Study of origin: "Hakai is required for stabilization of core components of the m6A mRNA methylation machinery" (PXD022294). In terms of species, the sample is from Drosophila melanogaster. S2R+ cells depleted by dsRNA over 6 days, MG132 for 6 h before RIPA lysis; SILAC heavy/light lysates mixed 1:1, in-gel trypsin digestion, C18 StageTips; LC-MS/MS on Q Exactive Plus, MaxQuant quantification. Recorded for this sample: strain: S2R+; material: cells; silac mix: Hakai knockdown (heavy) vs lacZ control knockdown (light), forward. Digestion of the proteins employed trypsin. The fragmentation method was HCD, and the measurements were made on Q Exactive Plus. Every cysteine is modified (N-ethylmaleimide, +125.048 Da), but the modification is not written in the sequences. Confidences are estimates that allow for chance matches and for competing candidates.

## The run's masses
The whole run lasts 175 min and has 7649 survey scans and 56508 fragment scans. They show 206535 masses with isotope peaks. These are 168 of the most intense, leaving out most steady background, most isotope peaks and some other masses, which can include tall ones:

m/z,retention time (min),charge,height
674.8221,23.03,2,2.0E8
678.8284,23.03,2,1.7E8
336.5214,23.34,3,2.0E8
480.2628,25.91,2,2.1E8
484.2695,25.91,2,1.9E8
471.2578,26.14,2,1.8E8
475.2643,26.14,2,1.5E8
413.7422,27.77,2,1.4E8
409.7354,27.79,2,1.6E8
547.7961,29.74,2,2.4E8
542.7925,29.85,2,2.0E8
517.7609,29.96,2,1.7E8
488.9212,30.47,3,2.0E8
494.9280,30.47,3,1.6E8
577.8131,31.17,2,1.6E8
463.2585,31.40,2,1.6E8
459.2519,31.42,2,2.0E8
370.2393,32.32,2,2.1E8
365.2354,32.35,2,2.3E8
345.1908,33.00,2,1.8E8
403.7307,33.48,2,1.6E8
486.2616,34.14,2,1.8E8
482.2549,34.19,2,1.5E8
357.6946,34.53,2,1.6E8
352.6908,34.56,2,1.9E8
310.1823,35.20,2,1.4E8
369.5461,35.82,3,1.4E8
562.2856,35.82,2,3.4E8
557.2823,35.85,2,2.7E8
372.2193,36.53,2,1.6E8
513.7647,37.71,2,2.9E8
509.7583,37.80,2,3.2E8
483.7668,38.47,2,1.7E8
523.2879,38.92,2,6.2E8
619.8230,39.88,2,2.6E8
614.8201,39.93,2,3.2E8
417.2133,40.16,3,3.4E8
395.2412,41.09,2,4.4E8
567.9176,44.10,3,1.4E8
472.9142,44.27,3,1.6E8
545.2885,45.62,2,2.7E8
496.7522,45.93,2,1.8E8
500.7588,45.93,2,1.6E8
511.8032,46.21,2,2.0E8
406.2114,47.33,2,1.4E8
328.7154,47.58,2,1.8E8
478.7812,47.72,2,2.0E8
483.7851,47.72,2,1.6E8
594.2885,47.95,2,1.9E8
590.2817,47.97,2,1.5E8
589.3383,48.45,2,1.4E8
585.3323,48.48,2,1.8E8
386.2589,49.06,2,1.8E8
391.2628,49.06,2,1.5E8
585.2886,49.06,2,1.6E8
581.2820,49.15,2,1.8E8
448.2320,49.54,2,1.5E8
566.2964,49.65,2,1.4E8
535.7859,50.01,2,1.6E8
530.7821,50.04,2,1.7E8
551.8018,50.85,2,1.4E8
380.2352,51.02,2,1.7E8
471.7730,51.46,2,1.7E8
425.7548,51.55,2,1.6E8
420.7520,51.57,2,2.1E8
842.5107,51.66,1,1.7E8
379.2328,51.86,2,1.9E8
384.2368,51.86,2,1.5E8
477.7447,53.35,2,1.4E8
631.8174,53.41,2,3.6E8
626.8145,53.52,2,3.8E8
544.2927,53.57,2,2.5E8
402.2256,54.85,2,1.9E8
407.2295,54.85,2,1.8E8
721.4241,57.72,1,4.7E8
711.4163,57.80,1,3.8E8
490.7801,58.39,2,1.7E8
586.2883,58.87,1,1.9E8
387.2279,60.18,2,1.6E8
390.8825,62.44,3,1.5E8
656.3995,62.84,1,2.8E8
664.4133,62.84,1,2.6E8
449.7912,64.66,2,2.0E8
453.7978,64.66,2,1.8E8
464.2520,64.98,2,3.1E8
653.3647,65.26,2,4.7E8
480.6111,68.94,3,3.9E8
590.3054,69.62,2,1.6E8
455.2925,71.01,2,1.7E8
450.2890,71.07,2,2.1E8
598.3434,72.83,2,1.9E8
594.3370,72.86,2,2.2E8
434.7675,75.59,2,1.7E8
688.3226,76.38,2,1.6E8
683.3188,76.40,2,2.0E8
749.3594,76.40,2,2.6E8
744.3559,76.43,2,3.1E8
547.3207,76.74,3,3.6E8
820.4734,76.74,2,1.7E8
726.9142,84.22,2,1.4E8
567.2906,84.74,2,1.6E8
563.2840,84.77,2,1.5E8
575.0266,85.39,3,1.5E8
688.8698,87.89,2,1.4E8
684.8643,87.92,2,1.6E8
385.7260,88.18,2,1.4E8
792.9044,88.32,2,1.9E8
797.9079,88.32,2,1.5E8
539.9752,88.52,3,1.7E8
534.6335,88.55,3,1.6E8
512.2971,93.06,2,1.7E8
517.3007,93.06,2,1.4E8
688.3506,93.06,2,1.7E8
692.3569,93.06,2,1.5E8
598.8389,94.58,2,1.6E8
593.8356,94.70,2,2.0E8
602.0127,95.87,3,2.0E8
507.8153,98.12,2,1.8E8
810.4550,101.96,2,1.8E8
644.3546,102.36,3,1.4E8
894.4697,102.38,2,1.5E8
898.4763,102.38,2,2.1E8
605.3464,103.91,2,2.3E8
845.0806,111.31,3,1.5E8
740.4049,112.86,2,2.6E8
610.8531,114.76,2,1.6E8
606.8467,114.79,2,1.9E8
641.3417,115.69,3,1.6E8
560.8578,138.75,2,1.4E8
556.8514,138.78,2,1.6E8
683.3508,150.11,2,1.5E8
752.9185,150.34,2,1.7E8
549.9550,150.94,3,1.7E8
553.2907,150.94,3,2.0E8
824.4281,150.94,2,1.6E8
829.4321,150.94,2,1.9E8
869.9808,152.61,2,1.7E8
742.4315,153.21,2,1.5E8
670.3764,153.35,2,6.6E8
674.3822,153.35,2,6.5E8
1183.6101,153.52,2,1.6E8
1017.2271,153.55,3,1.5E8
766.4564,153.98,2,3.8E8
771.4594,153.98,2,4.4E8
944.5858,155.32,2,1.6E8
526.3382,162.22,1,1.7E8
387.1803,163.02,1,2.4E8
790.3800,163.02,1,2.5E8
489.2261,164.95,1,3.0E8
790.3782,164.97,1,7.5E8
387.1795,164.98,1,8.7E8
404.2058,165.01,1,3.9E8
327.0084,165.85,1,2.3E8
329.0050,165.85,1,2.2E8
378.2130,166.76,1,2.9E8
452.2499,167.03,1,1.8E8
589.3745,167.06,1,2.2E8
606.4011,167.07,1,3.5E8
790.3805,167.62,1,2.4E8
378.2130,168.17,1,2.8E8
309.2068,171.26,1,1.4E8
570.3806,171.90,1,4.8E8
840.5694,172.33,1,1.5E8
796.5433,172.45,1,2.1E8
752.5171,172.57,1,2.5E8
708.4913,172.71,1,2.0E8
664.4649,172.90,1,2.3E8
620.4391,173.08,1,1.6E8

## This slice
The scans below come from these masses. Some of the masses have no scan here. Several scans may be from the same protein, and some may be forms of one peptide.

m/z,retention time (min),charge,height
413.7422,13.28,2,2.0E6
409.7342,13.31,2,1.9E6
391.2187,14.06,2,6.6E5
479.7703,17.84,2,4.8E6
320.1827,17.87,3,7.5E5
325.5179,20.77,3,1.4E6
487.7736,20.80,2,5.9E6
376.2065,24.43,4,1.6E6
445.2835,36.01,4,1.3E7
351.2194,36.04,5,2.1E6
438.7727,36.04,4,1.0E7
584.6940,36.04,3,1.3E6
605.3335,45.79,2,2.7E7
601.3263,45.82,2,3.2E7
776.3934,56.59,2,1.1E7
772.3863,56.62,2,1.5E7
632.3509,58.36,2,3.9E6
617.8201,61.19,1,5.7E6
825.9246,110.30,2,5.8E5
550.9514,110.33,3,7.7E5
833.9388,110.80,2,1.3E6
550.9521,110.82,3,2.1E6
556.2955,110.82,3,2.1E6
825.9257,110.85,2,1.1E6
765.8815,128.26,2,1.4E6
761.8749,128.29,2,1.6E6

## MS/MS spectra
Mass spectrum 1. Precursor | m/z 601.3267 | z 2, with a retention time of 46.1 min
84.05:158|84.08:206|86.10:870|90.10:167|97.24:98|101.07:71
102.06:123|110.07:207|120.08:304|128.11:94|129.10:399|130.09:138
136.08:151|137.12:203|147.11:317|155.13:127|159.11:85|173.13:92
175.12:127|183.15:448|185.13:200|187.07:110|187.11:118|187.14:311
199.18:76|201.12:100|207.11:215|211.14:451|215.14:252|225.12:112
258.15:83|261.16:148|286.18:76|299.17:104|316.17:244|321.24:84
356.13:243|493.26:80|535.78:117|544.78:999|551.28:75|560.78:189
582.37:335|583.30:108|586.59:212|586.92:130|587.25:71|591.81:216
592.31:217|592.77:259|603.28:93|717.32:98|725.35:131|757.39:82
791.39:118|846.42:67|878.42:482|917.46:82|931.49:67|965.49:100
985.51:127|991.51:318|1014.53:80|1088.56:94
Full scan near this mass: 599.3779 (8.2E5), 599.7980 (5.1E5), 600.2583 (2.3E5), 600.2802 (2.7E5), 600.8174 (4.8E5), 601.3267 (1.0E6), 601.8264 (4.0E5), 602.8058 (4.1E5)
Fragment matches: y_1 +K at 147.11 | y_2 +N at 261.16 | y_7 at 791.39 | y_8 +S at 878.42 | y_9 +L at 991.51 | y_10 +P at 1088.56 | y_10^2 at 544.78 | b_2 +LP at 211.14 | y_1-H2O at 129.10 | y_1-NH3 at 130.09 | y_10-H2O^2 at 535.78 | a_2 at 183.15 | imm Q-NH3 at 84.05 | imm K-NH3 at 84.08 | imm L/I at 86.10 | imm Q at 101.07
Shortlist:
1. LPLSSDTQVNK: 0.99
Source protein: CCR4-NOT transcription complex subunit 3 (Not3, Q7K126)

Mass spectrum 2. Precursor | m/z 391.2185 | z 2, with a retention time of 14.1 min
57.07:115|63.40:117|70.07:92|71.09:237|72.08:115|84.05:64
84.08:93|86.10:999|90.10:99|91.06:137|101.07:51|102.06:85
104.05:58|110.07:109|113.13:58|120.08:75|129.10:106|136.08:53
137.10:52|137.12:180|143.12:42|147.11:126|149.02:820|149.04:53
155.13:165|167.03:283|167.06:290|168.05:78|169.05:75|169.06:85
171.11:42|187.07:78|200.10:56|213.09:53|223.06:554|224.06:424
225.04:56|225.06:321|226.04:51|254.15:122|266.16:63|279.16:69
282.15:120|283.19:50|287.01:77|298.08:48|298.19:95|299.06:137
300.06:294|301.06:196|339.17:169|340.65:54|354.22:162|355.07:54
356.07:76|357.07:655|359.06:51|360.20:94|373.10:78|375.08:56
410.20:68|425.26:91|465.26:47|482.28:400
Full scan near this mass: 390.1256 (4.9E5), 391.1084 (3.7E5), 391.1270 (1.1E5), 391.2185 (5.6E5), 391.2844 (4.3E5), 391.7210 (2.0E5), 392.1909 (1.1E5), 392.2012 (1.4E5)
Fragment matches: y_1 +K[Label:13C(6)15N(2)] at 155.13 | y_2 +Q at 283.19 | y_3 +A at 354.22 | y_4 +A at 425.26 | y_5 +G at 482.28 | y_6^2 +L at 298.19 | b_2 +EG at 187.07 | y_1-H2O at 137.12 | y_2-NH3 at 266.16 | y_5-NH3 at 465.26 | b_2-H2O at 169.06 | b_3-H2O at 282.15 | b_4-H2O at 339.17 | b_5-H2O at 410.20 | a_1 at 102.06 | GAA internal at 200.10 | imm E-H2O at 84.05 | imm L/I at 86.10 | imm Q at 101.07
Shortlist:
1. EGLGAAQK[Label:13C(6)15N(2)]: 0.99
Source protein: CCR4-NOT transcription complex subunit 3 (Not3, Q7K126)

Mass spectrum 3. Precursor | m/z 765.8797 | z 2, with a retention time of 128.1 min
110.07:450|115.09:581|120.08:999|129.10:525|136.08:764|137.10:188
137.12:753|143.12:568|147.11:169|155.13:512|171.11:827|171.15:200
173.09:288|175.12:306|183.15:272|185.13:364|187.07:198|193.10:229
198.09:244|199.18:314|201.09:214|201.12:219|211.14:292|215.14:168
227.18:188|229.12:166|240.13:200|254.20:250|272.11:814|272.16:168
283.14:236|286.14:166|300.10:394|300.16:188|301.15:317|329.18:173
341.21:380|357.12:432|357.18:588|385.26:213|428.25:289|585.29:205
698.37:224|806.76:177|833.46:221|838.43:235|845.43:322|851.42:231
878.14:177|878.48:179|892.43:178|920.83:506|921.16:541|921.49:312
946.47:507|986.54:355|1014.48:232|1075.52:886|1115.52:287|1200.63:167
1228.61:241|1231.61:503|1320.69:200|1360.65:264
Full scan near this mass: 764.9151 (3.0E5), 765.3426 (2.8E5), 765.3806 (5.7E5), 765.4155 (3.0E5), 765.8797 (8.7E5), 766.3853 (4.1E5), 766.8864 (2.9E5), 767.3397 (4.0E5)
Fragment matches: y_1 +K[Label:13C(6)15N(2)] at 155.13 | y_2 +W at 341.21 | y_6 at 845.43 | y_7 +T at 946.47 | y_8 +E at 1075.52 | y_10 +GV at 1231.61 | y_11 +E at 1360.65 | b_2 +VA at 171.11 | b_3 +E at 300.16 | b_4 +G at 357.18 | b_6 +VE at 585.29 | y_1-H2O at 137.12 | a_2 at 143.12 | a_3 at 272.16 | a_4 at 329.18 | EGV internal at 286.14 | imm F at 120.08
Shortlist:
1. VAEGVETFEDIWK[Label:13C(6)15N(2)]: 0.90
Source protein: CCR4-NOT transcription complex subunit 3 (Not3, Q7K126)

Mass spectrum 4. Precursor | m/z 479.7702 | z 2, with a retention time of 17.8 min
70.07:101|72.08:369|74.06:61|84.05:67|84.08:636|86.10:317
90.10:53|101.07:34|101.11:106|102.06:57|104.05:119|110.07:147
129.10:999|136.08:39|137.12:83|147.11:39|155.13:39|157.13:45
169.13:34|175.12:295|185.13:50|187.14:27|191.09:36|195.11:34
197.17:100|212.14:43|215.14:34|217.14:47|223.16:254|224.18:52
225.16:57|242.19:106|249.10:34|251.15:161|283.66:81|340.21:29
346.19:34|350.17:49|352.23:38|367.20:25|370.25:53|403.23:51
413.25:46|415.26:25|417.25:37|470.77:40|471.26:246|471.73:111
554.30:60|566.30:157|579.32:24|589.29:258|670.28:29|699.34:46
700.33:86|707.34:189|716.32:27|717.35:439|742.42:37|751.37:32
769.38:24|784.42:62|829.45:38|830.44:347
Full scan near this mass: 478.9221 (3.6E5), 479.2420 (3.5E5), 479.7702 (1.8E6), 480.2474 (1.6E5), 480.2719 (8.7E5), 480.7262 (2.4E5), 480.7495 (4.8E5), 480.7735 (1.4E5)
Fragment matches: y_1 +R at 175.12 | y_3 +ID at 403.23 | y_5 +GE at 589.29 | y_6 +Q at 717.35 | y_7 +L at 830.44 | b_2 +KL at 242.19 | b_3 +Q at 370.25 | b_7 at 784.42 | y_6-H2O at 699.34 | y_6-NH3 at 700.33 | y_6-H2O^2 at 350.17 | b_2-H2O at 224.18 | b_2-NH3 at 225.16 | b_3-H2O at 352.23 | a_1 at 101.11 | p-H2O^2 at 470.77 | p-NH3^2 at 471.26 | imm E-H2O at 84.05 | imm K-NH3 at 84.08 | imm L/I at 86.10 | imm Q at 101.07 | imm E at 102.06
Shortlist:
1. KLQGEIDR: 0.99
Source protein: CCR4-NOT transcription complex subunit 3 (Not3, Q7K126)

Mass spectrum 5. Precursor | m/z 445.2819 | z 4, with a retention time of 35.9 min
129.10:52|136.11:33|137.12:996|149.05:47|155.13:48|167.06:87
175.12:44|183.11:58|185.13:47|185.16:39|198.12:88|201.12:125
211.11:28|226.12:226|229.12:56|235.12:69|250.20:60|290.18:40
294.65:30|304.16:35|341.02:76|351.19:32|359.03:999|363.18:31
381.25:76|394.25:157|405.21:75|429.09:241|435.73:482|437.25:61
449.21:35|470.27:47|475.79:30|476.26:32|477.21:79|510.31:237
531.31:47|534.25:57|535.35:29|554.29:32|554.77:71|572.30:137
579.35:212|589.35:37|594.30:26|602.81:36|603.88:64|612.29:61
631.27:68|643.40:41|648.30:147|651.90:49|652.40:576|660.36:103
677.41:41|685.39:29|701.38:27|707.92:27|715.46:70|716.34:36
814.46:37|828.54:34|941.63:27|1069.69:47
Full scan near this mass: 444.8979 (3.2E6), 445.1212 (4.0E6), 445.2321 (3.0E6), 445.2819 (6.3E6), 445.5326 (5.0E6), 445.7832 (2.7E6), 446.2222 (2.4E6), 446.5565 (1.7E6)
Fragment matches: y_1 +R[Label:13C(6)15N(4)] at 185.13 | y_3 +PV at 381.25 | y_5 +PT at 579.35 | y_5^2 at 290.18 | y_6 +K[Label:13C(6)15N(2)] at 715.46 | y_7 +I at 828.54 | y_8 +L at 941.63 | y_9 +Q at 1069.69 | y_9^2 at 535.35 | y_10^2 +H at 603.88 | y_11^2 +P at 652.40 | y_13^3 +PQ at 510.31 | b_2 +LK[Label:13C(6)15N(2)] at 250.20 | b_8^2 at 475.79 | y_11-H2O^2 at 643.40 | y_12-NH3^2 at 707.92 | QPH internal at 363.18 | PHQL internal at 476.26 | PHQLI internal at 589.35 | PQPHQL internal at 701.38
Shortlist:
1. LK[Label:13C(6)15N(2)]PQPHQLIK[Label:13C(6)15N(2)]PTPVR[Label:13C(6)15N(4)]: 0.99
Source protein: CCR4-NOT transcription complex subunit 3 (Not3, Q7K126)

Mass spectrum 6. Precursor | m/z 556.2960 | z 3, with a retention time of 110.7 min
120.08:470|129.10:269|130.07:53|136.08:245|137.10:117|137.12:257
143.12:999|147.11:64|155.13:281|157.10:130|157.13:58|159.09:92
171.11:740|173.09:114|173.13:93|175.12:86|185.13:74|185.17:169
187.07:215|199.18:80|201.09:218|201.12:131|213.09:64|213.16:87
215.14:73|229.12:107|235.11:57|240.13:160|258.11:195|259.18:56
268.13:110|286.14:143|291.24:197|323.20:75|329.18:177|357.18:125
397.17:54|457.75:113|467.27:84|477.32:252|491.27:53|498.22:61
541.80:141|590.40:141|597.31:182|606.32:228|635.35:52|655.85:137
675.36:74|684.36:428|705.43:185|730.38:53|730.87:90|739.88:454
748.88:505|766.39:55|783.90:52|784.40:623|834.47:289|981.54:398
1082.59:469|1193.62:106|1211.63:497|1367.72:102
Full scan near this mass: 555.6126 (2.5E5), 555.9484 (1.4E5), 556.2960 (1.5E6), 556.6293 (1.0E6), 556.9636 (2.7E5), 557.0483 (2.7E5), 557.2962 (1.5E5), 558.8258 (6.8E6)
Relative to scan 3, this peptide measures about 136.12 Da heavier. Recurring here: that scan's b_2, b_4 and y_1. Shifted by that mass: that scan's y_2 to 477.32 (y_3 here), y_6 to 981.54 (y_7 here), y_7 to 1082.59 (y_8 here), y_8 to 1211.63 (y_9 here), y_10 to 1367.72 (y_11 here).
Fragment matches: y_1 +K[Label:13C(6)15N(2)] at 155.13 | y_2 +K[Label:13C(6)15N(2)] at 291.24 | y_3 +W at 477.32 | y_4 +I at 590.40 | y_5 +D at 705.43 | y_6 +E at 834.47 | y_7 +F at 981.54 | y_7^2 at 491.27 | y_8 +T at 1082.59 | y_8^2 at 541.80 | y_9 +E at 1211.63 | y_9^2 at 606.32 | y_10^2 +V at 655.85 | y_11 +G at 1367.72 | y_11^2 at 684.36 | y_12^2 +E at 748.88 | y_13^2 +A at 784.40 | b_2 +VA at 171.11 | b_4 +EG at 357.18 | y_1-H2O at 137.12 | y_9-H2O at 1193.62 | y_9-H2O^2 at 597.31 | y_11-H2O^2 at 675.36 | y_12-H2O^2 at 739.88 | a_2 at 143.12 | a_4 at 329.18 | GV-CO internal at 129.10 | GV internal at 157.10 | AE-CO internal at 173.09 | EG internal at 187.07 | AE internal at 201.09 | VE-CO internal at 201.12 | VE internal at 229.12 | AEG internal at 258.11 | EGV-H2O internal at 268.13 | EGV internal at 286.14 | WK[Label:13C(6)15N(2)] internal at 323.20 | imm F at 120.08 | imm W at 159.09
Shortlist:
1. VAEGVETFEDIWK[Label:13C(6)15N(2)]K[Label:13C(6)15N(2)]: 0.99
Source protein: CCR4-NOT transcription complex subunit 3 (Not3, Q7K126)

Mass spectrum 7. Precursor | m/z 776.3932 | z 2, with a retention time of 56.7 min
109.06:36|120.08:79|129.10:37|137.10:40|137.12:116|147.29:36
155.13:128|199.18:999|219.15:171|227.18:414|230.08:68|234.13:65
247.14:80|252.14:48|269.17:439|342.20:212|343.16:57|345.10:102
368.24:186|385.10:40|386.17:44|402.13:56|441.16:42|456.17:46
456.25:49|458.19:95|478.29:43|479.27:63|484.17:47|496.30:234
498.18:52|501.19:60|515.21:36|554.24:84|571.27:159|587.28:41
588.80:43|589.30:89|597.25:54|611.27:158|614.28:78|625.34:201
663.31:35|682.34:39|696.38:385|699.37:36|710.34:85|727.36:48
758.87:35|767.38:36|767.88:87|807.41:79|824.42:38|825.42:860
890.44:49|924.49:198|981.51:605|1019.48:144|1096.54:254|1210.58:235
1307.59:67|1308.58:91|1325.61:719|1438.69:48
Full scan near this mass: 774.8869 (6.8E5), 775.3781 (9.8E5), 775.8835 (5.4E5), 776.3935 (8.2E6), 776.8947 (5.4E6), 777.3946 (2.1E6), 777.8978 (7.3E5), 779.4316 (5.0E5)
Fragment matches: y_1 +K[Label:13C(6)15N(2)] at 155.13 | y_2 +N at 269.17 | y_3 +V at 368.24 | y_4 +Q at 496.30 | y_5 +E at 625.34 | y_6 +A at 696.38 | y_7 +E at 825.42 | y_8 +V at 924.49 | y_9 +G at 981.51 | y_10 +D at 1096.54 | y_11 +N at 1210.58 | y_12 +D at 1325.61 | y_12^2 at 663.31 | y_13 +L at 1438.69 | b_2 +LL at 227.18 | b_3 +D at 342.20 | b_4 +N at 456.25 | b_5 +D at 571.27 | b_7 +GV at 727.36 | y_1-H2O at 137.12 | y_2-NH3 at 252.14 | y_4-H2O at 478.29 | y_4-NH3 at 479.27 | y_7-H2O at 807.41 | y_12-H2O at 1307.59 | y_12-NH3 at 1308.58 | b_5-NH3 at 554.24 | b_6-NH3 at 611.27 | b_7-NH3 at 710.34 | a_2 at 199.18 | a_7 at 699.37 | p-H2O^2 at 767.38 | p-NH3^2 at 767.88 | DN internal at 230.08 | LDN internal at 343.16 | DND internal at 345.10 | NDGV internal at 386.17 | DNDG internal at 402.13 | LDND internal at 458.19
Shortlist:
1. LLDNDGVEAEQVNK[Label:13C(6)15N(2)]: 0.99
Source protein: CCR4-NOT transcription complex subunit 3 (Not3, Q7K126)

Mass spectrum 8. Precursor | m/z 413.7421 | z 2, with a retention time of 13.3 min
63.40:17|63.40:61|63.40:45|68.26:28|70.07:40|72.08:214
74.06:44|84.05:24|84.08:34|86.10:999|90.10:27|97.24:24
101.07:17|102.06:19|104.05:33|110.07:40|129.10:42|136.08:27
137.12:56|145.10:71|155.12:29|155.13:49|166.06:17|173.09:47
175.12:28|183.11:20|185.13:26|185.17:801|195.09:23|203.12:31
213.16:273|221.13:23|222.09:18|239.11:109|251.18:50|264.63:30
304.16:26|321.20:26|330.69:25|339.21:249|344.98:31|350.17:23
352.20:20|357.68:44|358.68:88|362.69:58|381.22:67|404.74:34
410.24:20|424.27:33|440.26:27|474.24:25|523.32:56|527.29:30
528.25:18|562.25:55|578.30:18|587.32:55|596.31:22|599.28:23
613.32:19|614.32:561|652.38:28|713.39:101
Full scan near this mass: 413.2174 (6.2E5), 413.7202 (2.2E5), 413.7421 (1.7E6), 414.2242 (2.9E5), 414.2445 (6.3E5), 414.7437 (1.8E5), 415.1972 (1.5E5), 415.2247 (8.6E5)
Fragment matches: y_1 +K[Label:13C(6)15N(2)] at 155.13 | y_3 +PS at 339.21 | y_4 +T at 440.26 | y_5 +S at 527.29 | y_6 +S at 614.32 | y_7 +V at 713.39 | b_2 +IV at 213.16 | y_1-H2O at 137.12 | y_3-H2O at 321.20 | y_6-H2O at 596.31 | a_2 at 185.17 | p-H2O^2 at 404.74 | imm P at 70.07 | imm V at 72.08 | imm T at 74.06 | imm L/I at 86.10
Shortlist:
1. IVSSTPSK[Label:13C(6)15N(2)]: 0.99
Source protein: CCR4-NOT transcription complex subunit 3 (Not3, Q7K126)

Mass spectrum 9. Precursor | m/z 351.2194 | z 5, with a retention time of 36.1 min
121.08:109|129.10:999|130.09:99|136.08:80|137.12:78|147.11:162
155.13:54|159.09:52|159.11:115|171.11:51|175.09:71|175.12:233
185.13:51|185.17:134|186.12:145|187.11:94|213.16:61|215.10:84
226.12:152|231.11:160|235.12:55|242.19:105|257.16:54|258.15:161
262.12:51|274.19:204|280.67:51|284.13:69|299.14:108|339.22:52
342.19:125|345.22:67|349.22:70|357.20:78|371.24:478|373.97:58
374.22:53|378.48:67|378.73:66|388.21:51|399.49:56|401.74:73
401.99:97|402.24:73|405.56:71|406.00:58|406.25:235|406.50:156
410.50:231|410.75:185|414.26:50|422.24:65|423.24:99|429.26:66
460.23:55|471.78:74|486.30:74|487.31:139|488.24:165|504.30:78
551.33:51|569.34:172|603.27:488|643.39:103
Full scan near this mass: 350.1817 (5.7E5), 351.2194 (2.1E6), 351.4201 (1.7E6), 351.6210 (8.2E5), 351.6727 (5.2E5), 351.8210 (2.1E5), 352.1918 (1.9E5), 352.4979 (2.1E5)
Fragment matches: y_1 +R at 175.12 | y_2 +V at 274.19 | y_3 +P at 371.24 | y_3^2 at 186.12 | y_5 +PT at 569.34 | y_6^2 +K at 349.22 | y_11^2 at 643.39 | y_11^3 at 429.26 | y_13^3 +PQ at 504.30 | b_2 +LK at 242.19 | b_8^2 at 471.78 | y_2-NH3 at 257.16 | y_5-H2O at 551.33 | PQPH internal at 460.23
Shortlist:
1. LKPQPHQLIKPTPVR: 0.99
Source protein: CCR4-NOT transcription complex subunit 3 (Not3, Q7K126)

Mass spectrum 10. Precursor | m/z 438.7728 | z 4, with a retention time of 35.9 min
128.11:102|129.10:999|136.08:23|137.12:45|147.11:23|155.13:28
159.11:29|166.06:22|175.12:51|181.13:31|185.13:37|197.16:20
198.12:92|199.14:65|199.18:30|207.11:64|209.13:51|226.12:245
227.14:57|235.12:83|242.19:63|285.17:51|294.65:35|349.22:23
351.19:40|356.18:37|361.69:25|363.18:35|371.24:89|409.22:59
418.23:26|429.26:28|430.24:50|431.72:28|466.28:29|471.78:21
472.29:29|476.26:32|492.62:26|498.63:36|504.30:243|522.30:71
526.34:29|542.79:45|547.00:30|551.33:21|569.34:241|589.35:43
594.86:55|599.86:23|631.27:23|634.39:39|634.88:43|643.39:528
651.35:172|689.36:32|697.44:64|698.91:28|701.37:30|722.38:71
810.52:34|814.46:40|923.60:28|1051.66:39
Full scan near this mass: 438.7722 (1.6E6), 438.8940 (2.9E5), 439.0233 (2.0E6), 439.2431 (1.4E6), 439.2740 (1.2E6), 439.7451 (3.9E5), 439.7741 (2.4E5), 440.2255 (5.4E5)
Same neutral mass as scan 9, at another charge and at about the same time. Recurring here: that scan's b_8^2, y_1, y_3, y_5, y_6^2, y_11^2, y_11^3 and y_13^3.
Fragment matches: y_1 +R at 175.12 | y_3 +PV at 371.24 | y_4 +T at 472.29 | y_5 +P at 569.34 | y_5^2 at 285.17 | y_6 +K at 697.44 | y_6^2 at 349.22 | y_7 +I at 810.52 | y_8 +L at 923.60 | y_9 +Q at 1051.66 | y_9^2 at 526.34 | y_10^2 +H at 594.86 | y_11^2 +P at 643.39 | y_11^3 at 429.26 | y_13^3 +PQ at 504.30 | y_14^3 +K at 547.00 | b_2 +LK at 242.19 | b_8^2 at 471.78 | y_5-H2O at 551.33 | y_11-H2O^2 at 634.39 | y_11-NH3^2 at 634.88 | y_12-NH3^2 at 698.91 | QPH internal at 363.18 | PHQL internal at 476.26 | PHQLI internal at 589.35 | PQPHQL internal at 701.37
Shortlist:
1. LKPQPHQLIKPTPVR: 0.99
Source protein: CCR4-NOT transcription complex subunit 3 (Not3, Q7K126)

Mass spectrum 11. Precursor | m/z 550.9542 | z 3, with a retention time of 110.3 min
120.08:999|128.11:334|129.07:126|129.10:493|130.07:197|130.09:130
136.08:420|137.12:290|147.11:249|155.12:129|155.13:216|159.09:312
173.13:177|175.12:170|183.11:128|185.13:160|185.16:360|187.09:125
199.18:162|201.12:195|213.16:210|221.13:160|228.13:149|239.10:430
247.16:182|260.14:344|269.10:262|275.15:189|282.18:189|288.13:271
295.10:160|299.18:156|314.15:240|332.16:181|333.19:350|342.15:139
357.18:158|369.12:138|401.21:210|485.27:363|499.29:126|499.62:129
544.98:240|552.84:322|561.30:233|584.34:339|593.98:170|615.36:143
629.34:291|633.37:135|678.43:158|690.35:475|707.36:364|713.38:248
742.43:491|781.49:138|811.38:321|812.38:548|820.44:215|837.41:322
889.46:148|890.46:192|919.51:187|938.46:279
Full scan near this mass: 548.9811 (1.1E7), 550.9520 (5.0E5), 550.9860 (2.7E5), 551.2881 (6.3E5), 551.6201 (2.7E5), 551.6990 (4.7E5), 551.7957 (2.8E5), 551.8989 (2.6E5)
Fragment matches: y_1 +K at 147.11 | y_2 +W at 333.19 | y_4 +DI at 561.30 | y_5 +E at 690.35 | y_6 +F at 837.41 | y_7 +T at 938.46 | b_5 at 485.27 | b_6 +V at 584.34 | b_7 +E at 713.38 | y_1-H2O at 129.10 | y_1-NH3 at 130.09 | b_3-NH3 at 282.18 | VAEG internal at 357.18 | imm F at 120.08 | imm W at 159.09
Shortlist:
1. KVAEGVETFEDIWK: 0.99
Source protein: CCR4-NOT transcription complex subunit 3 (Not3, Q7K126)

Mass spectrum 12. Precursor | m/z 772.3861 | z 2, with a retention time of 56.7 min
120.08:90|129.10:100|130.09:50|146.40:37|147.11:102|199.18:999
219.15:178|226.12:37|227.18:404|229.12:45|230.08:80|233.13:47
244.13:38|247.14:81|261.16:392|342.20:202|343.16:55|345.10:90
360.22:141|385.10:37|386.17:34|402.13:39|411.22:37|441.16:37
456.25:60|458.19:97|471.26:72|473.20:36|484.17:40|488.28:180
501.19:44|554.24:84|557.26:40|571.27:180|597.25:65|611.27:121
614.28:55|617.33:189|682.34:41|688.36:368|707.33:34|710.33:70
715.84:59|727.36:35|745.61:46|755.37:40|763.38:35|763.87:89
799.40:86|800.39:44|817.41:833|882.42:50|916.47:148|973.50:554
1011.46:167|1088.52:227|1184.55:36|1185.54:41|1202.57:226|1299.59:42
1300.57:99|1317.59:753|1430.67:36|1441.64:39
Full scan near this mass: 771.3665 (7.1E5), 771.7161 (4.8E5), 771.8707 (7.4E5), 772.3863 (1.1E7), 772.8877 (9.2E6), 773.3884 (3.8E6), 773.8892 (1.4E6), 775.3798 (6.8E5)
Compared with scan 7, the neutral mass is about 8.01 Da lighter. The peaks in common include scan 7's b_2, b_3, b_4, b_5 and b_7. Moved by the same mass: that scan's y_1 to 147.11, y_2 to 261.16, y_3 to 360.22, y_4 to 488.28, y_5 to 617.33.
Fragment matches: y_1 +K at 147.11 | y_2 +N at 261.16 | y_3 +V at 360.22 | y_4 +Q at 488.28 | y_5 +E at 617.33 | y_6 +A at 688.36 | y_7 +E at 817.41 | y_8 +V at 916.47 | y_9 +G at 973.50 | y_10 +D at 1088.52 | y_11 +N at 1202.57 | y_12 +D at 1317.59 | y_13 +L at 1430.67 | y_13^2 at 715.84 | b_2 +LL at 227.18 | b_3 +D at 342.20 | b_4 +N at 456.25 | b_5 +D at 571.27 | b_7 +GV at 727.36 | b_11 at 1184.55 | y_1-H2O at 129.10 | y_1-NH3 at 130.09 | y_2-NH3 at 244.13 | y_4-NH3 at 471.26 | y_7-H2O at 799.40 | y_11-NH3 at 1185.54 | y_12-H2O at 1299.59 | y_12-NH3 at 1300.57 | y_13-NH3^2 at 707.33 | b_5-NH3 at 554.24 | b_6-NH3 at 611.27 | b_7-NH3 at 710.33 | a_2 at 199.18 | p-H2O^2 at 763.38 | p-NH3^2 at 763.87 | LD internal at 229.12 | DN internal at 230.08 | LDN internal at 343.16 | DND internal at 345.10 | NDGV internal at 386.17 | DNDG internal at 402.13 | LDND internal at 458.19
Shortlist:
1. LLDNDGVEAEQVNK: 0.99
Source protein: CCR4-NOT transcription complex subunit 3 (Not3, Q7K126)

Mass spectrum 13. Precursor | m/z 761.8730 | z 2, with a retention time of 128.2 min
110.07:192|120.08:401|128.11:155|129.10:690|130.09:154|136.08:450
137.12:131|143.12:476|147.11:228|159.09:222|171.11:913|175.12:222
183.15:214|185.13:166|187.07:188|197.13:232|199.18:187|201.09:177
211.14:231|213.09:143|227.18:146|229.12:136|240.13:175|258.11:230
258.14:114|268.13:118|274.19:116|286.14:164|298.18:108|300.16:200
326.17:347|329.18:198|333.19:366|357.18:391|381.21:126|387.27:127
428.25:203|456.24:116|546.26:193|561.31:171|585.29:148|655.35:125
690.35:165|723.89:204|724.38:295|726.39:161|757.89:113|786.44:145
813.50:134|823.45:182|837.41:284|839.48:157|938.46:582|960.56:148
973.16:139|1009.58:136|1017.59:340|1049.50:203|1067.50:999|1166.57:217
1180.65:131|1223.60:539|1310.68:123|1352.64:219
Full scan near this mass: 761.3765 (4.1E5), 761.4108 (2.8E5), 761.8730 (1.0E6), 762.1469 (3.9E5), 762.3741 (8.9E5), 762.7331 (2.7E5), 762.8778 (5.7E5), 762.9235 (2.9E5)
Compared with scan 3, this peptide measures about 8.01 Da lighter. The peaks in common include that scan's b_2, b_3, b_4 and b_6. Shifted by that mass: scan 3's y_1 to 147.11, y_2 to 333.19, y_6 to 837.41, y_7 to 938.46, y_8 to 1067.50.
Fragment matches: y_1 +K at 147.11 | y_2 +W at 333.19 | y_4 +DI at 561.31 | y_5 +E at 690.35 | y_6 +F at 837.41 | y_7 +T at 938.46 | y_8 +E at 1067.50 | y_9 +V at 1166.57 | y_10 +G at 1223.60 | y_11 +E at 1352.64 | b_2 +VA at 171.11 | b_3 +E at 300.16 | b_4 +G at 357.18 | b_5 +V at 456.24 | b_6 +E at 585.29 | y_1-H2O at 129.10 | y_1-NH3 at 130.09 | y_8-H2O at 1049.50 | a_2 at 143.12 | a_4 at 329.18 | a_5 at 428.25 | EG internal at 187.07 | AE internal at 201.09 | VE internal at 229.12 | AEG internal at 258.11 | EGV-H2O internal at 268.13 | EGV internal at 286.14 | imm F at 120.08 | imm W at 159.09
Shortlist:
1. VAEGVETFEDIWK: 0.90
Source protein: CCR4-NOT transcription complex subunit 3 (Not3, Q7K126)

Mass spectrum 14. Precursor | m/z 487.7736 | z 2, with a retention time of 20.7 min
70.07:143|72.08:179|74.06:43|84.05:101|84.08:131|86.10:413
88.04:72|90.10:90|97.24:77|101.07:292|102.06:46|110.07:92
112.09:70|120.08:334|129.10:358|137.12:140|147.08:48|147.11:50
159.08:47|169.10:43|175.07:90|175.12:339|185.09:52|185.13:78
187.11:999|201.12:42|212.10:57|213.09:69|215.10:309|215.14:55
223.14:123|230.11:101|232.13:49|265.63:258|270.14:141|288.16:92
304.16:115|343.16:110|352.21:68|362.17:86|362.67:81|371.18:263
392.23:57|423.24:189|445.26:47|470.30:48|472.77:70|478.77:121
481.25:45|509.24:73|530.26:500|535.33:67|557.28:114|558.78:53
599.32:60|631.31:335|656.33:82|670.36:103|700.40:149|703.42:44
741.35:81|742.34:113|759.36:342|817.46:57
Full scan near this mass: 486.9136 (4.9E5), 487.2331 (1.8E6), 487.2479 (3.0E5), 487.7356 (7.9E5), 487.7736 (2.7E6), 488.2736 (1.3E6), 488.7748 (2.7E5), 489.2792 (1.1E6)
Fragment matches: y_1 +R at 175.12 | y_3 +NR at 445.26 | b_2 +SS at 175.07 | b_3 +L at 288.16 | y_4-NH3 at 557.28 | y_5-NH3 at 670.36 | y_6-NH3^2 at 392.23 | b_3-H2O at 270.14 | a_2 at 147.08 | p-H2O^2 at 478.77 | imm E-H2O at 84.05 | imm L/I at 86.10 | imm E at 102.06 | imm R-NH3 at 112.09
Shortlist:
1. SSLLENRR: 0.90
Source protein: CCR4-NOT transcription complex subunit 3 (Not3, Q7K126)

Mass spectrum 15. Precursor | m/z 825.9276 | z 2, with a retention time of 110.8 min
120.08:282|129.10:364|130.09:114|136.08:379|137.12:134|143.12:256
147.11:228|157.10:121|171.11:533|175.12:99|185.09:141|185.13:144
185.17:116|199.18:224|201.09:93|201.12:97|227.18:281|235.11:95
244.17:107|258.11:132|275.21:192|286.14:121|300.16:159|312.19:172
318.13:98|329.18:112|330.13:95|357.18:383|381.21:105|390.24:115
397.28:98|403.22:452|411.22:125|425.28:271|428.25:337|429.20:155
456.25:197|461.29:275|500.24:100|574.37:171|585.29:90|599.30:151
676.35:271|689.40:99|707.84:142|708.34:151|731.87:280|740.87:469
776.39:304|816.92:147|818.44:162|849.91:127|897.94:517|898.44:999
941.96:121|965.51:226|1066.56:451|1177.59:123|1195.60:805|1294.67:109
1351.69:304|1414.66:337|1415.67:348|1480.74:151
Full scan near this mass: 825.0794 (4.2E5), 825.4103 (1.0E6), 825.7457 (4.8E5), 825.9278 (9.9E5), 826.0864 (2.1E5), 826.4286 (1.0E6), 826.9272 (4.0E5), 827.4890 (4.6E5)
Relative to scan 6, this peptide measures about 16.03 Da lighter. Recurring here: that scan's b_2 and b_4. Moved by the same mass: scan 6's y_2 to 275.21, y_3 to 461.29, y_4 to 574.37, y_5 to 689.40, y_6 to 818.44.
Fragment matches: y_1 +K at 147.11 | y_2 +K at 275.21 | y_3 +W at 461.29 | y_4 +I at 574.37 | y_5 +D at 689.40 | y_6 +E at 818.44 | y_7 +F at 965.51 | y_8 +T at 1066.56 | y_9 +E at 1195.60 | y_10 +V at 1294.67 | y_11 +G at 1351.69 | y_11^2 at 676.35 | y_12 +E at 1480.74 | y_12^2 at 740.87 | y_13^2 +A at 776.39 | b_2 +VA at 171.11 | b_3 +E at 300.16 | b_4 +G at 357.18 | b_5 +V at 456.25 | b_6 +E at 585.29 | y_1-H2O at 129.10 | y_1-NH3 at 130.09 | y_9-H2O at 1177.59 | y_12-H2O^2 at 731.87 | a_2 at 143.12 | a_4 at 329.18 | a_5 at 428.25 | p-H2O^2 at 816.92 | GV internal at 157.10 | AE internal at 201.09 | AEG internal at 258.11 | EGV internal at 286.14 | imm F at 120.08
Shortlist:
1. VAEGVETFEDIWKK: 0.99
Source protein: CCR4-NOT transcription complex subunit 3 (Not3, Q7K126)

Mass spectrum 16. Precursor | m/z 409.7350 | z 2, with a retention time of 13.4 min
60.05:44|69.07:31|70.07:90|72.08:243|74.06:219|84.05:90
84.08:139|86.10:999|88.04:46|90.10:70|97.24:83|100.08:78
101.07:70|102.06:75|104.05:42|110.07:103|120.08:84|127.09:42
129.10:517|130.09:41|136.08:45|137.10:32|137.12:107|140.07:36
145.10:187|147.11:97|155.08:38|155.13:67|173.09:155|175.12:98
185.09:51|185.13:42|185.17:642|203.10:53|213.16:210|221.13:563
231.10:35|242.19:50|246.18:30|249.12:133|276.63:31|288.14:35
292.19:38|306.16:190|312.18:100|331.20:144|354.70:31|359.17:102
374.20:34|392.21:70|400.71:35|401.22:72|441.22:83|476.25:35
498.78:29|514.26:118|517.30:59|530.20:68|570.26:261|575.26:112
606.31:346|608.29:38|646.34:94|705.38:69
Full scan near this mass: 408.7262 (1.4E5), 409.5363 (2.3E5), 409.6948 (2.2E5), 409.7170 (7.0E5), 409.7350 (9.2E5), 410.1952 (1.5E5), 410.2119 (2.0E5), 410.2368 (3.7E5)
Compared with scan 8, the neutral mass is about 8.01 Da lighter. Shared peaks include scan 8's b_2. Shifted by that mass: that scan's y_1 to 147.11, y_3 to 331.20, y_6 to 606.31, y_7 to 705.38.
Fragment matches: y_1 +K at 147.11 | y_3 +PS at 331.20 | y_6 +SST at 606.31 | y_7 +V at 705.38 | b_2 +IV at 213.16 | y_1-H2O at 129.10 | y_1-NH3 at 130.09 | a_2 at 185.17 | p-NH3^2 at 401.22 | imm S at 60.05 | imm P at 70.07 | imm V at 72.08 | imm T at 74.06 | imm K-NH3 at 84.08 | imm L/I at 86.10
Shortlist:
1. IVSSTPSK: 0.50
Source protein: CCR4-NOT transcription complex subunit 3 (Not3, Q7K126), if the peptide is right

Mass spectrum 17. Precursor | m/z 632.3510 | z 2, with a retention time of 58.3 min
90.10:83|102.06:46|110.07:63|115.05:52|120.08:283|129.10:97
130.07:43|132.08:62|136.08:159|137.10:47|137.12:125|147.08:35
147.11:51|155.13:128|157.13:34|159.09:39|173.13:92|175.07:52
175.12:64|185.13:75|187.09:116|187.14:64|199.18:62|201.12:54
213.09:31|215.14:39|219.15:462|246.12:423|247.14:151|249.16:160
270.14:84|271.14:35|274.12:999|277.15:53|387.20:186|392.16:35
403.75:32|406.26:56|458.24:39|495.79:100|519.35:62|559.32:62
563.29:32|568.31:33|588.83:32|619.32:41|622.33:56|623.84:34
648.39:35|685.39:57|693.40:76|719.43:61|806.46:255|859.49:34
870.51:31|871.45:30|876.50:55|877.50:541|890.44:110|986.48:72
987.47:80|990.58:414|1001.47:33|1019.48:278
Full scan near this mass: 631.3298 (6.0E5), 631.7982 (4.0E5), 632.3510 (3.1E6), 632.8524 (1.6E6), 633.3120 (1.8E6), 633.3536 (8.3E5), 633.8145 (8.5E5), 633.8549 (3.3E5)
Fragment matches: y_1 +K[Label:13C(6)15N(2)] at 155.13 | y_3 +K[Label:13C(6)15N(2)]D at 406.26 | y_4 +I at 519.35 | y_5 +E at 648.39 | y_6 +A at 719.43 | y_7 +S at 806.46 | y_8 +A at 877.50 | y_9 +I at 990.58 | y_9^2 at 495.79 | y_10^2 +W at 588.83 | b_2 +SW at 274.12 | b_3 +I at 387.20 | b_4 +A at 458.24 | y_1-H2O at 137.12 | y_8-H2O at 859.49 | a_2 at 246.12 | p-NH3^2 at 623.84 | IA-CO internal at 157.13 | IA internal at 185.13 | imm E at 102.06 | imm W at 159.09
Shortlist:
1. SWIASAEIK[Label:13C(6)15N(2)]DK[Label:13C(6)15N(2)]: 0.99
Source protein: CCR4-NOT transcription complex subunit 3 (Not3, Q7K126)

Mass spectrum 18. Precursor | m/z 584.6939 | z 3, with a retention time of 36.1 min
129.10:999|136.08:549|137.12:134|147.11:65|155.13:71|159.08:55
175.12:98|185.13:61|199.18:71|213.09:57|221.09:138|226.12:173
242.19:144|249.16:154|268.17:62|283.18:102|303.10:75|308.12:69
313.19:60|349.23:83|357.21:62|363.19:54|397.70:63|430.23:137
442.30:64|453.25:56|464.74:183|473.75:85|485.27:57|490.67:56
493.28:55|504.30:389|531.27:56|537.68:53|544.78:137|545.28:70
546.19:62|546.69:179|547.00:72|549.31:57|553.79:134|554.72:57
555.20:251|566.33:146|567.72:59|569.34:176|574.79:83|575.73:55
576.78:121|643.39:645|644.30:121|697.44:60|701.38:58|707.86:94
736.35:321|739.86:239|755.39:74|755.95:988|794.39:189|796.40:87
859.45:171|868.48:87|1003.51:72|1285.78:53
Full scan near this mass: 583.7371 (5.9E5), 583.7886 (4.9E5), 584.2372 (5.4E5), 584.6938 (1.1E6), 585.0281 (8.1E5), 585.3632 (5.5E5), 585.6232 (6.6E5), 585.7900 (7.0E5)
The same neutral mass as scan 9, at another charge and at about the same time. The peaks in common include scan 9's b_2, y_1, y_5, y_11^2 and y_13^3.
Fragment matches: y_1 +R at 175.12 | y_5 at 569.34 | y_6 +K at 697.44 | y_11 at 1285.78 | y_11^2 at 643.39 | y_13^2 +PQ at 755.95 | y_13^3 at 504.30 | y_14^3 +K at 547.00 | b_2 +LK at 242.19 | PQPHQL internal at 701.38
Shortlist:
1. LKPQPHQLIKPTPVR: 0.90
Source protein: CCR4-NOT transcription complex subunit 3 (Not3, Q7K126)

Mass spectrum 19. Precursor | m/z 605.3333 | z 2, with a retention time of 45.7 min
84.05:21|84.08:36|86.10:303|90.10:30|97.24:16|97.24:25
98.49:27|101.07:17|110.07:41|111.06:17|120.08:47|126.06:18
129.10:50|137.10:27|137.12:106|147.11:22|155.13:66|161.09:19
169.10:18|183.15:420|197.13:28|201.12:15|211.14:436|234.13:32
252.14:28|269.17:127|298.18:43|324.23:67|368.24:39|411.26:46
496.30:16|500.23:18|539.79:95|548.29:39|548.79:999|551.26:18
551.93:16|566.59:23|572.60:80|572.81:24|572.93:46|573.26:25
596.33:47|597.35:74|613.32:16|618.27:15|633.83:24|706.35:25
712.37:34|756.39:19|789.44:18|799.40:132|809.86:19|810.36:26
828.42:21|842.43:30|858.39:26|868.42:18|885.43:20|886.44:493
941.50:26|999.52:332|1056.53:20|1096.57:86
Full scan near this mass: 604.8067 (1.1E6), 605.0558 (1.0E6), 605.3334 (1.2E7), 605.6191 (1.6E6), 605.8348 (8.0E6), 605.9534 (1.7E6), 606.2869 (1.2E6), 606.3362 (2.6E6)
Relative to scan 1, the neutral mass is about 8.01 Da heavier. The peaks in common include scan 1's b_2. Shifted by that mass: scan 1's y_1 to 155.13, y_2 to 269.17, y_7 to 799.40, y_8 to 886.44, y_9 to 999.52.
Fragment matches: y_1 +K[Label:13C(6)15N(2)] at 155.13 | y_2 +N at 269.17 | y_3 +V at 368.24 | y_4 +Q at 496.30 | y_5 +T at 597.35 | y_6 +D at 712.37 | y_7 +S at 799.40 | y_8 +S at 886.44 | y_9 +L at 999.52 | y_10 +P at 1096.57 | y_10^2 at 548.79 | b_2 +LP at 211.14 | b_3 +L at 324.23 | b_4 +S at 411.26 | b_6 +SD at 613.32 | b_8 +TQ at 842.43 | b_9 +V at 941.50 | y_1-H2O at 137.12 | y_2-NH3 at 252.14 | y_8-H2O at 868.42 | y_10-H2O^2 at 539.79 | a_2 at 183.15 | p-H2O^2 at 596.33 | LS internal at 201.12 | PLS internal at 298.18 | PLSSD internal at 500.23 | imm Q-NH3 at 84.05 | imm L/I at 86.10 | imm Q at 101.07
Shortlist:
1. LPLSSDTQVNK[Label:13C(6)15N(2)]: 0.99
Source protein: CCR4-NOT transcription complex subunit 3 (Not3, Q7K126)

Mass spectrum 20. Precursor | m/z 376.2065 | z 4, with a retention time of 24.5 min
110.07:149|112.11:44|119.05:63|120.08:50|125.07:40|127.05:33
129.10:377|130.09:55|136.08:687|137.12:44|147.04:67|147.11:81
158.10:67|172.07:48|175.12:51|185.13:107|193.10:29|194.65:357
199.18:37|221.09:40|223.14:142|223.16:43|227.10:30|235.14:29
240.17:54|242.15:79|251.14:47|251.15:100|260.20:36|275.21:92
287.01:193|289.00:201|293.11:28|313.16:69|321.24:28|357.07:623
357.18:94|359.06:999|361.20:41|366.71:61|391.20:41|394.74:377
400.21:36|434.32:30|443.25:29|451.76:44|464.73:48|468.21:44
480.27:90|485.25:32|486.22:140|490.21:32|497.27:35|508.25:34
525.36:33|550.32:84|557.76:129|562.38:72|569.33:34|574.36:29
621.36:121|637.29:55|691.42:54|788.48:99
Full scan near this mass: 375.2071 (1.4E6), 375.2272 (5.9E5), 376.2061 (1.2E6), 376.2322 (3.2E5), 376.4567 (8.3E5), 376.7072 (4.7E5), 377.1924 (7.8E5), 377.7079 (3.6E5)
Fragment matches: y_1 +K at 147.11 | y_2 +K at 275.21 | y_3^2 +L at 194.65 | y_5 +AD at 574.36 | b_2 +HL at 251.15 | b_4 +QE at 508.25 | b_6^2 +KY at 400.21 | b_7^2 +E at 464.73 | b_9^2 +AD at 557.76 | y_1-H2O at 129.10 | y_1-NH3 at 130.09 | b_3-H2O at 361.20 | b_6-H2O^2 at 391.20 | a_2 at 223.16 | imm H at 110.07 | imm Y at 136.08
Shortlist:
1. HLQEKYEADLKK: 0.99
Source protein: CCR4-NOT transcription complex subunit 3 (Not3, Q7K126)

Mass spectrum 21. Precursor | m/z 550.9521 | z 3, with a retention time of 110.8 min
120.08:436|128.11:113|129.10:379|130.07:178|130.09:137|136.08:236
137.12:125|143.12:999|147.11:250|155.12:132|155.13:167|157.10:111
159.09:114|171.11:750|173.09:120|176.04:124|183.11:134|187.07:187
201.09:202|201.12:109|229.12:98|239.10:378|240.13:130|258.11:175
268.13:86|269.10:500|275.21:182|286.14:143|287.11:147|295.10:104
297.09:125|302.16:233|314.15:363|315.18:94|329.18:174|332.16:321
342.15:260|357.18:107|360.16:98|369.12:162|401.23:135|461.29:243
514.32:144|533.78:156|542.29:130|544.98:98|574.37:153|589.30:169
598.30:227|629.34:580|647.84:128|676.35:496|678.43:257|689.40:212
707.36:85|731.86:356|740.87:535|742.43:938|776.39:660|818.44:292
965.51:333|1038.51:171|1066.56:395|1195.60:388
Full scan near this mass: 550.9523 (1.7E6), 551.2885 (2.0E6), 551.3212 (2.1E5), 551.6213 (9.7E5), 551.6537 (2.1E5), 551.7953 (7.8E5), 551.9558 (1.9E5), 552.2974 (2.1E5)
Same neutral mass as scan 15, in a different charge state and at about the same time. Shared peaks include that scan's y_5, y_6, y_7, y_8, y_9, y_11^2, y_12^2 and y_13^2.
Fragment matches: y_1 +K at 147.11 | y_2 +K at 275.21 | y_3 +W at 461.29 | y_4 +I at 574.37 | y_5 +D at 689.40 | y_6 +E at 818.44 | y_7 +F at 965.51 | y_8 +T at 1066.56 | y_8^2 at 533.78 | y_9 +E at 1195.60 | y_9^2 at 598.30 | y_10^2 +V at 647.84 | y_11^2 +G at 676.35 | y_12^2 +E at 740.87 | y_13^2 +A at 776.39 | b_2 +VA at 171.11 | b_4 +EG at 357.18 | y_1-H2O at 129.10 | y_1-NH3 at 130.09 | y_9-H2O^2 at 589.30 | y_12-H2O^2 at 731.86 | a_2 at 143.12 | a_4 at 329.18 | GV internal at 157.10 | AE-CO internal at 173.09 | EG internal at 187.07 | AE internal at 201.09 | VE-CO internal at 201.12 | VE internal at 229.12 | AEG internal at 258.11 | EGV-H2O internal at 268.13 | EGV internal at 286.14 | WK internal at 315.18 | imm F at 120.08 | imm W at 159.09
Shortlist:
1. VAEGVETFEDIWKK: 0.99
Source protein: CCR4-NOT transcription complex subunit 3 (Not3, Q7K126)

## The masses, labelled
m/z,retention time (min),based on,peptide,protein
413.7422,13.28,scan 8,IVSSTPSK[Label:13C(6)15N(2)],Not3
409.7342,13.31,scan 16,IVSSTPSK (uncertain),"Not3, if the peptide is right"
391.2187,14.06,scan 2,EGLGAAQK[Label:13C(6)15N(2)],Not3
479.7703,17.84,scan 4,KLQGEIDR,Not3
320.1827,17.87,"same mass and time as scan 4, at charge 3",KLQGEIDR,Not3
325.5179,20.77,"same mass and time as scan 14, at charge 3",SSLLENRR,Not3
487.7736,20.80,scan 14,SSLLENRR,Not3
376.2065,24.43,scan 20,HLQEKYEADLKK,Not3
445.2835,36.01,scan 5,LK[Label:13C(6)15N(2)]PQPHQLIK[Label:13C(6)15N(2)]PTPVR[Label:13C(6)15N(4)],Not3
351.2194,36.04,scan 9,LKPQPHQLIKPTPVR,Not3
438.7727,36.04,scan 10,LKPQPHQLIKPTPVR,Not3
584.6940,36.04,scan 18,LKPQPHQLIKPTPVR,Not3
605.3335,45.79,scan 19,LPLSSDTQVNK[Label:13C(6)15N(2)],Not3
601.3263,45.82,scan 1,LPLSSDTQVNK,Not3
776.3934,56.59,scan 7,LLDNDGVEAEQVNK[Label:13C(6)15N(2)],Not3
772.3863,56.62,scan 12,LLDNDGVEAEQVNK,Not3
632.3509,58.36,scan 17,SWIASAEIK[Label:13C(6)15N(2)]DK[Label:13C(6)15N(2)],Not3
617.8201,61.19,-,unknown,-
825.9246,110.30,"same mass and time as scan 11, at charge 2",KVAEGVETFEDIWK,Not3
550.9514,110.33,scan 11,KVAEGVETFEDIWK,Not3
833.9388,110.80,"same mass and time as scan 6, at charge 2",VAEGVETFEDIWK[Label:13C(6)15N(2)]K[Label:13C(6)15N(2)],Not3
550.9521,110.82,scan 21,VAEGVETFEDIWKK,Not3
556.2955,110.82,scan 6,VAEGVETFEDIWK[Label:13C(6)15N(2)]K[Label:13C(6)15N(2)],Not3
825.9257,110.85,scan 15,VAEGVETFEDIWKK,Not3
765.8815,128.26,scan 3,VAEGVETFEDIWK[Label:13C(6)15N(2)],Not3
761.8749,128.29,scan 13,VAEGVETFEDIWK,Not3

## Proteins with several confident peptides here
- Scans 1, 2, 3, 4, 5, 6, 7, 8, 9, 10, 11, 12, 13, 14, 15, 17, 18, 19, 20 and 21: 12 peptides of CCR4-NOT transcription complex subunit 3 (Not3, Q7K126). These scans cover residues 6-13, 17-31, 44-55, 69-87, 111-118, 193-206, 360-374 and 379-397 of its 844 residues. Scan 16 may belong here too.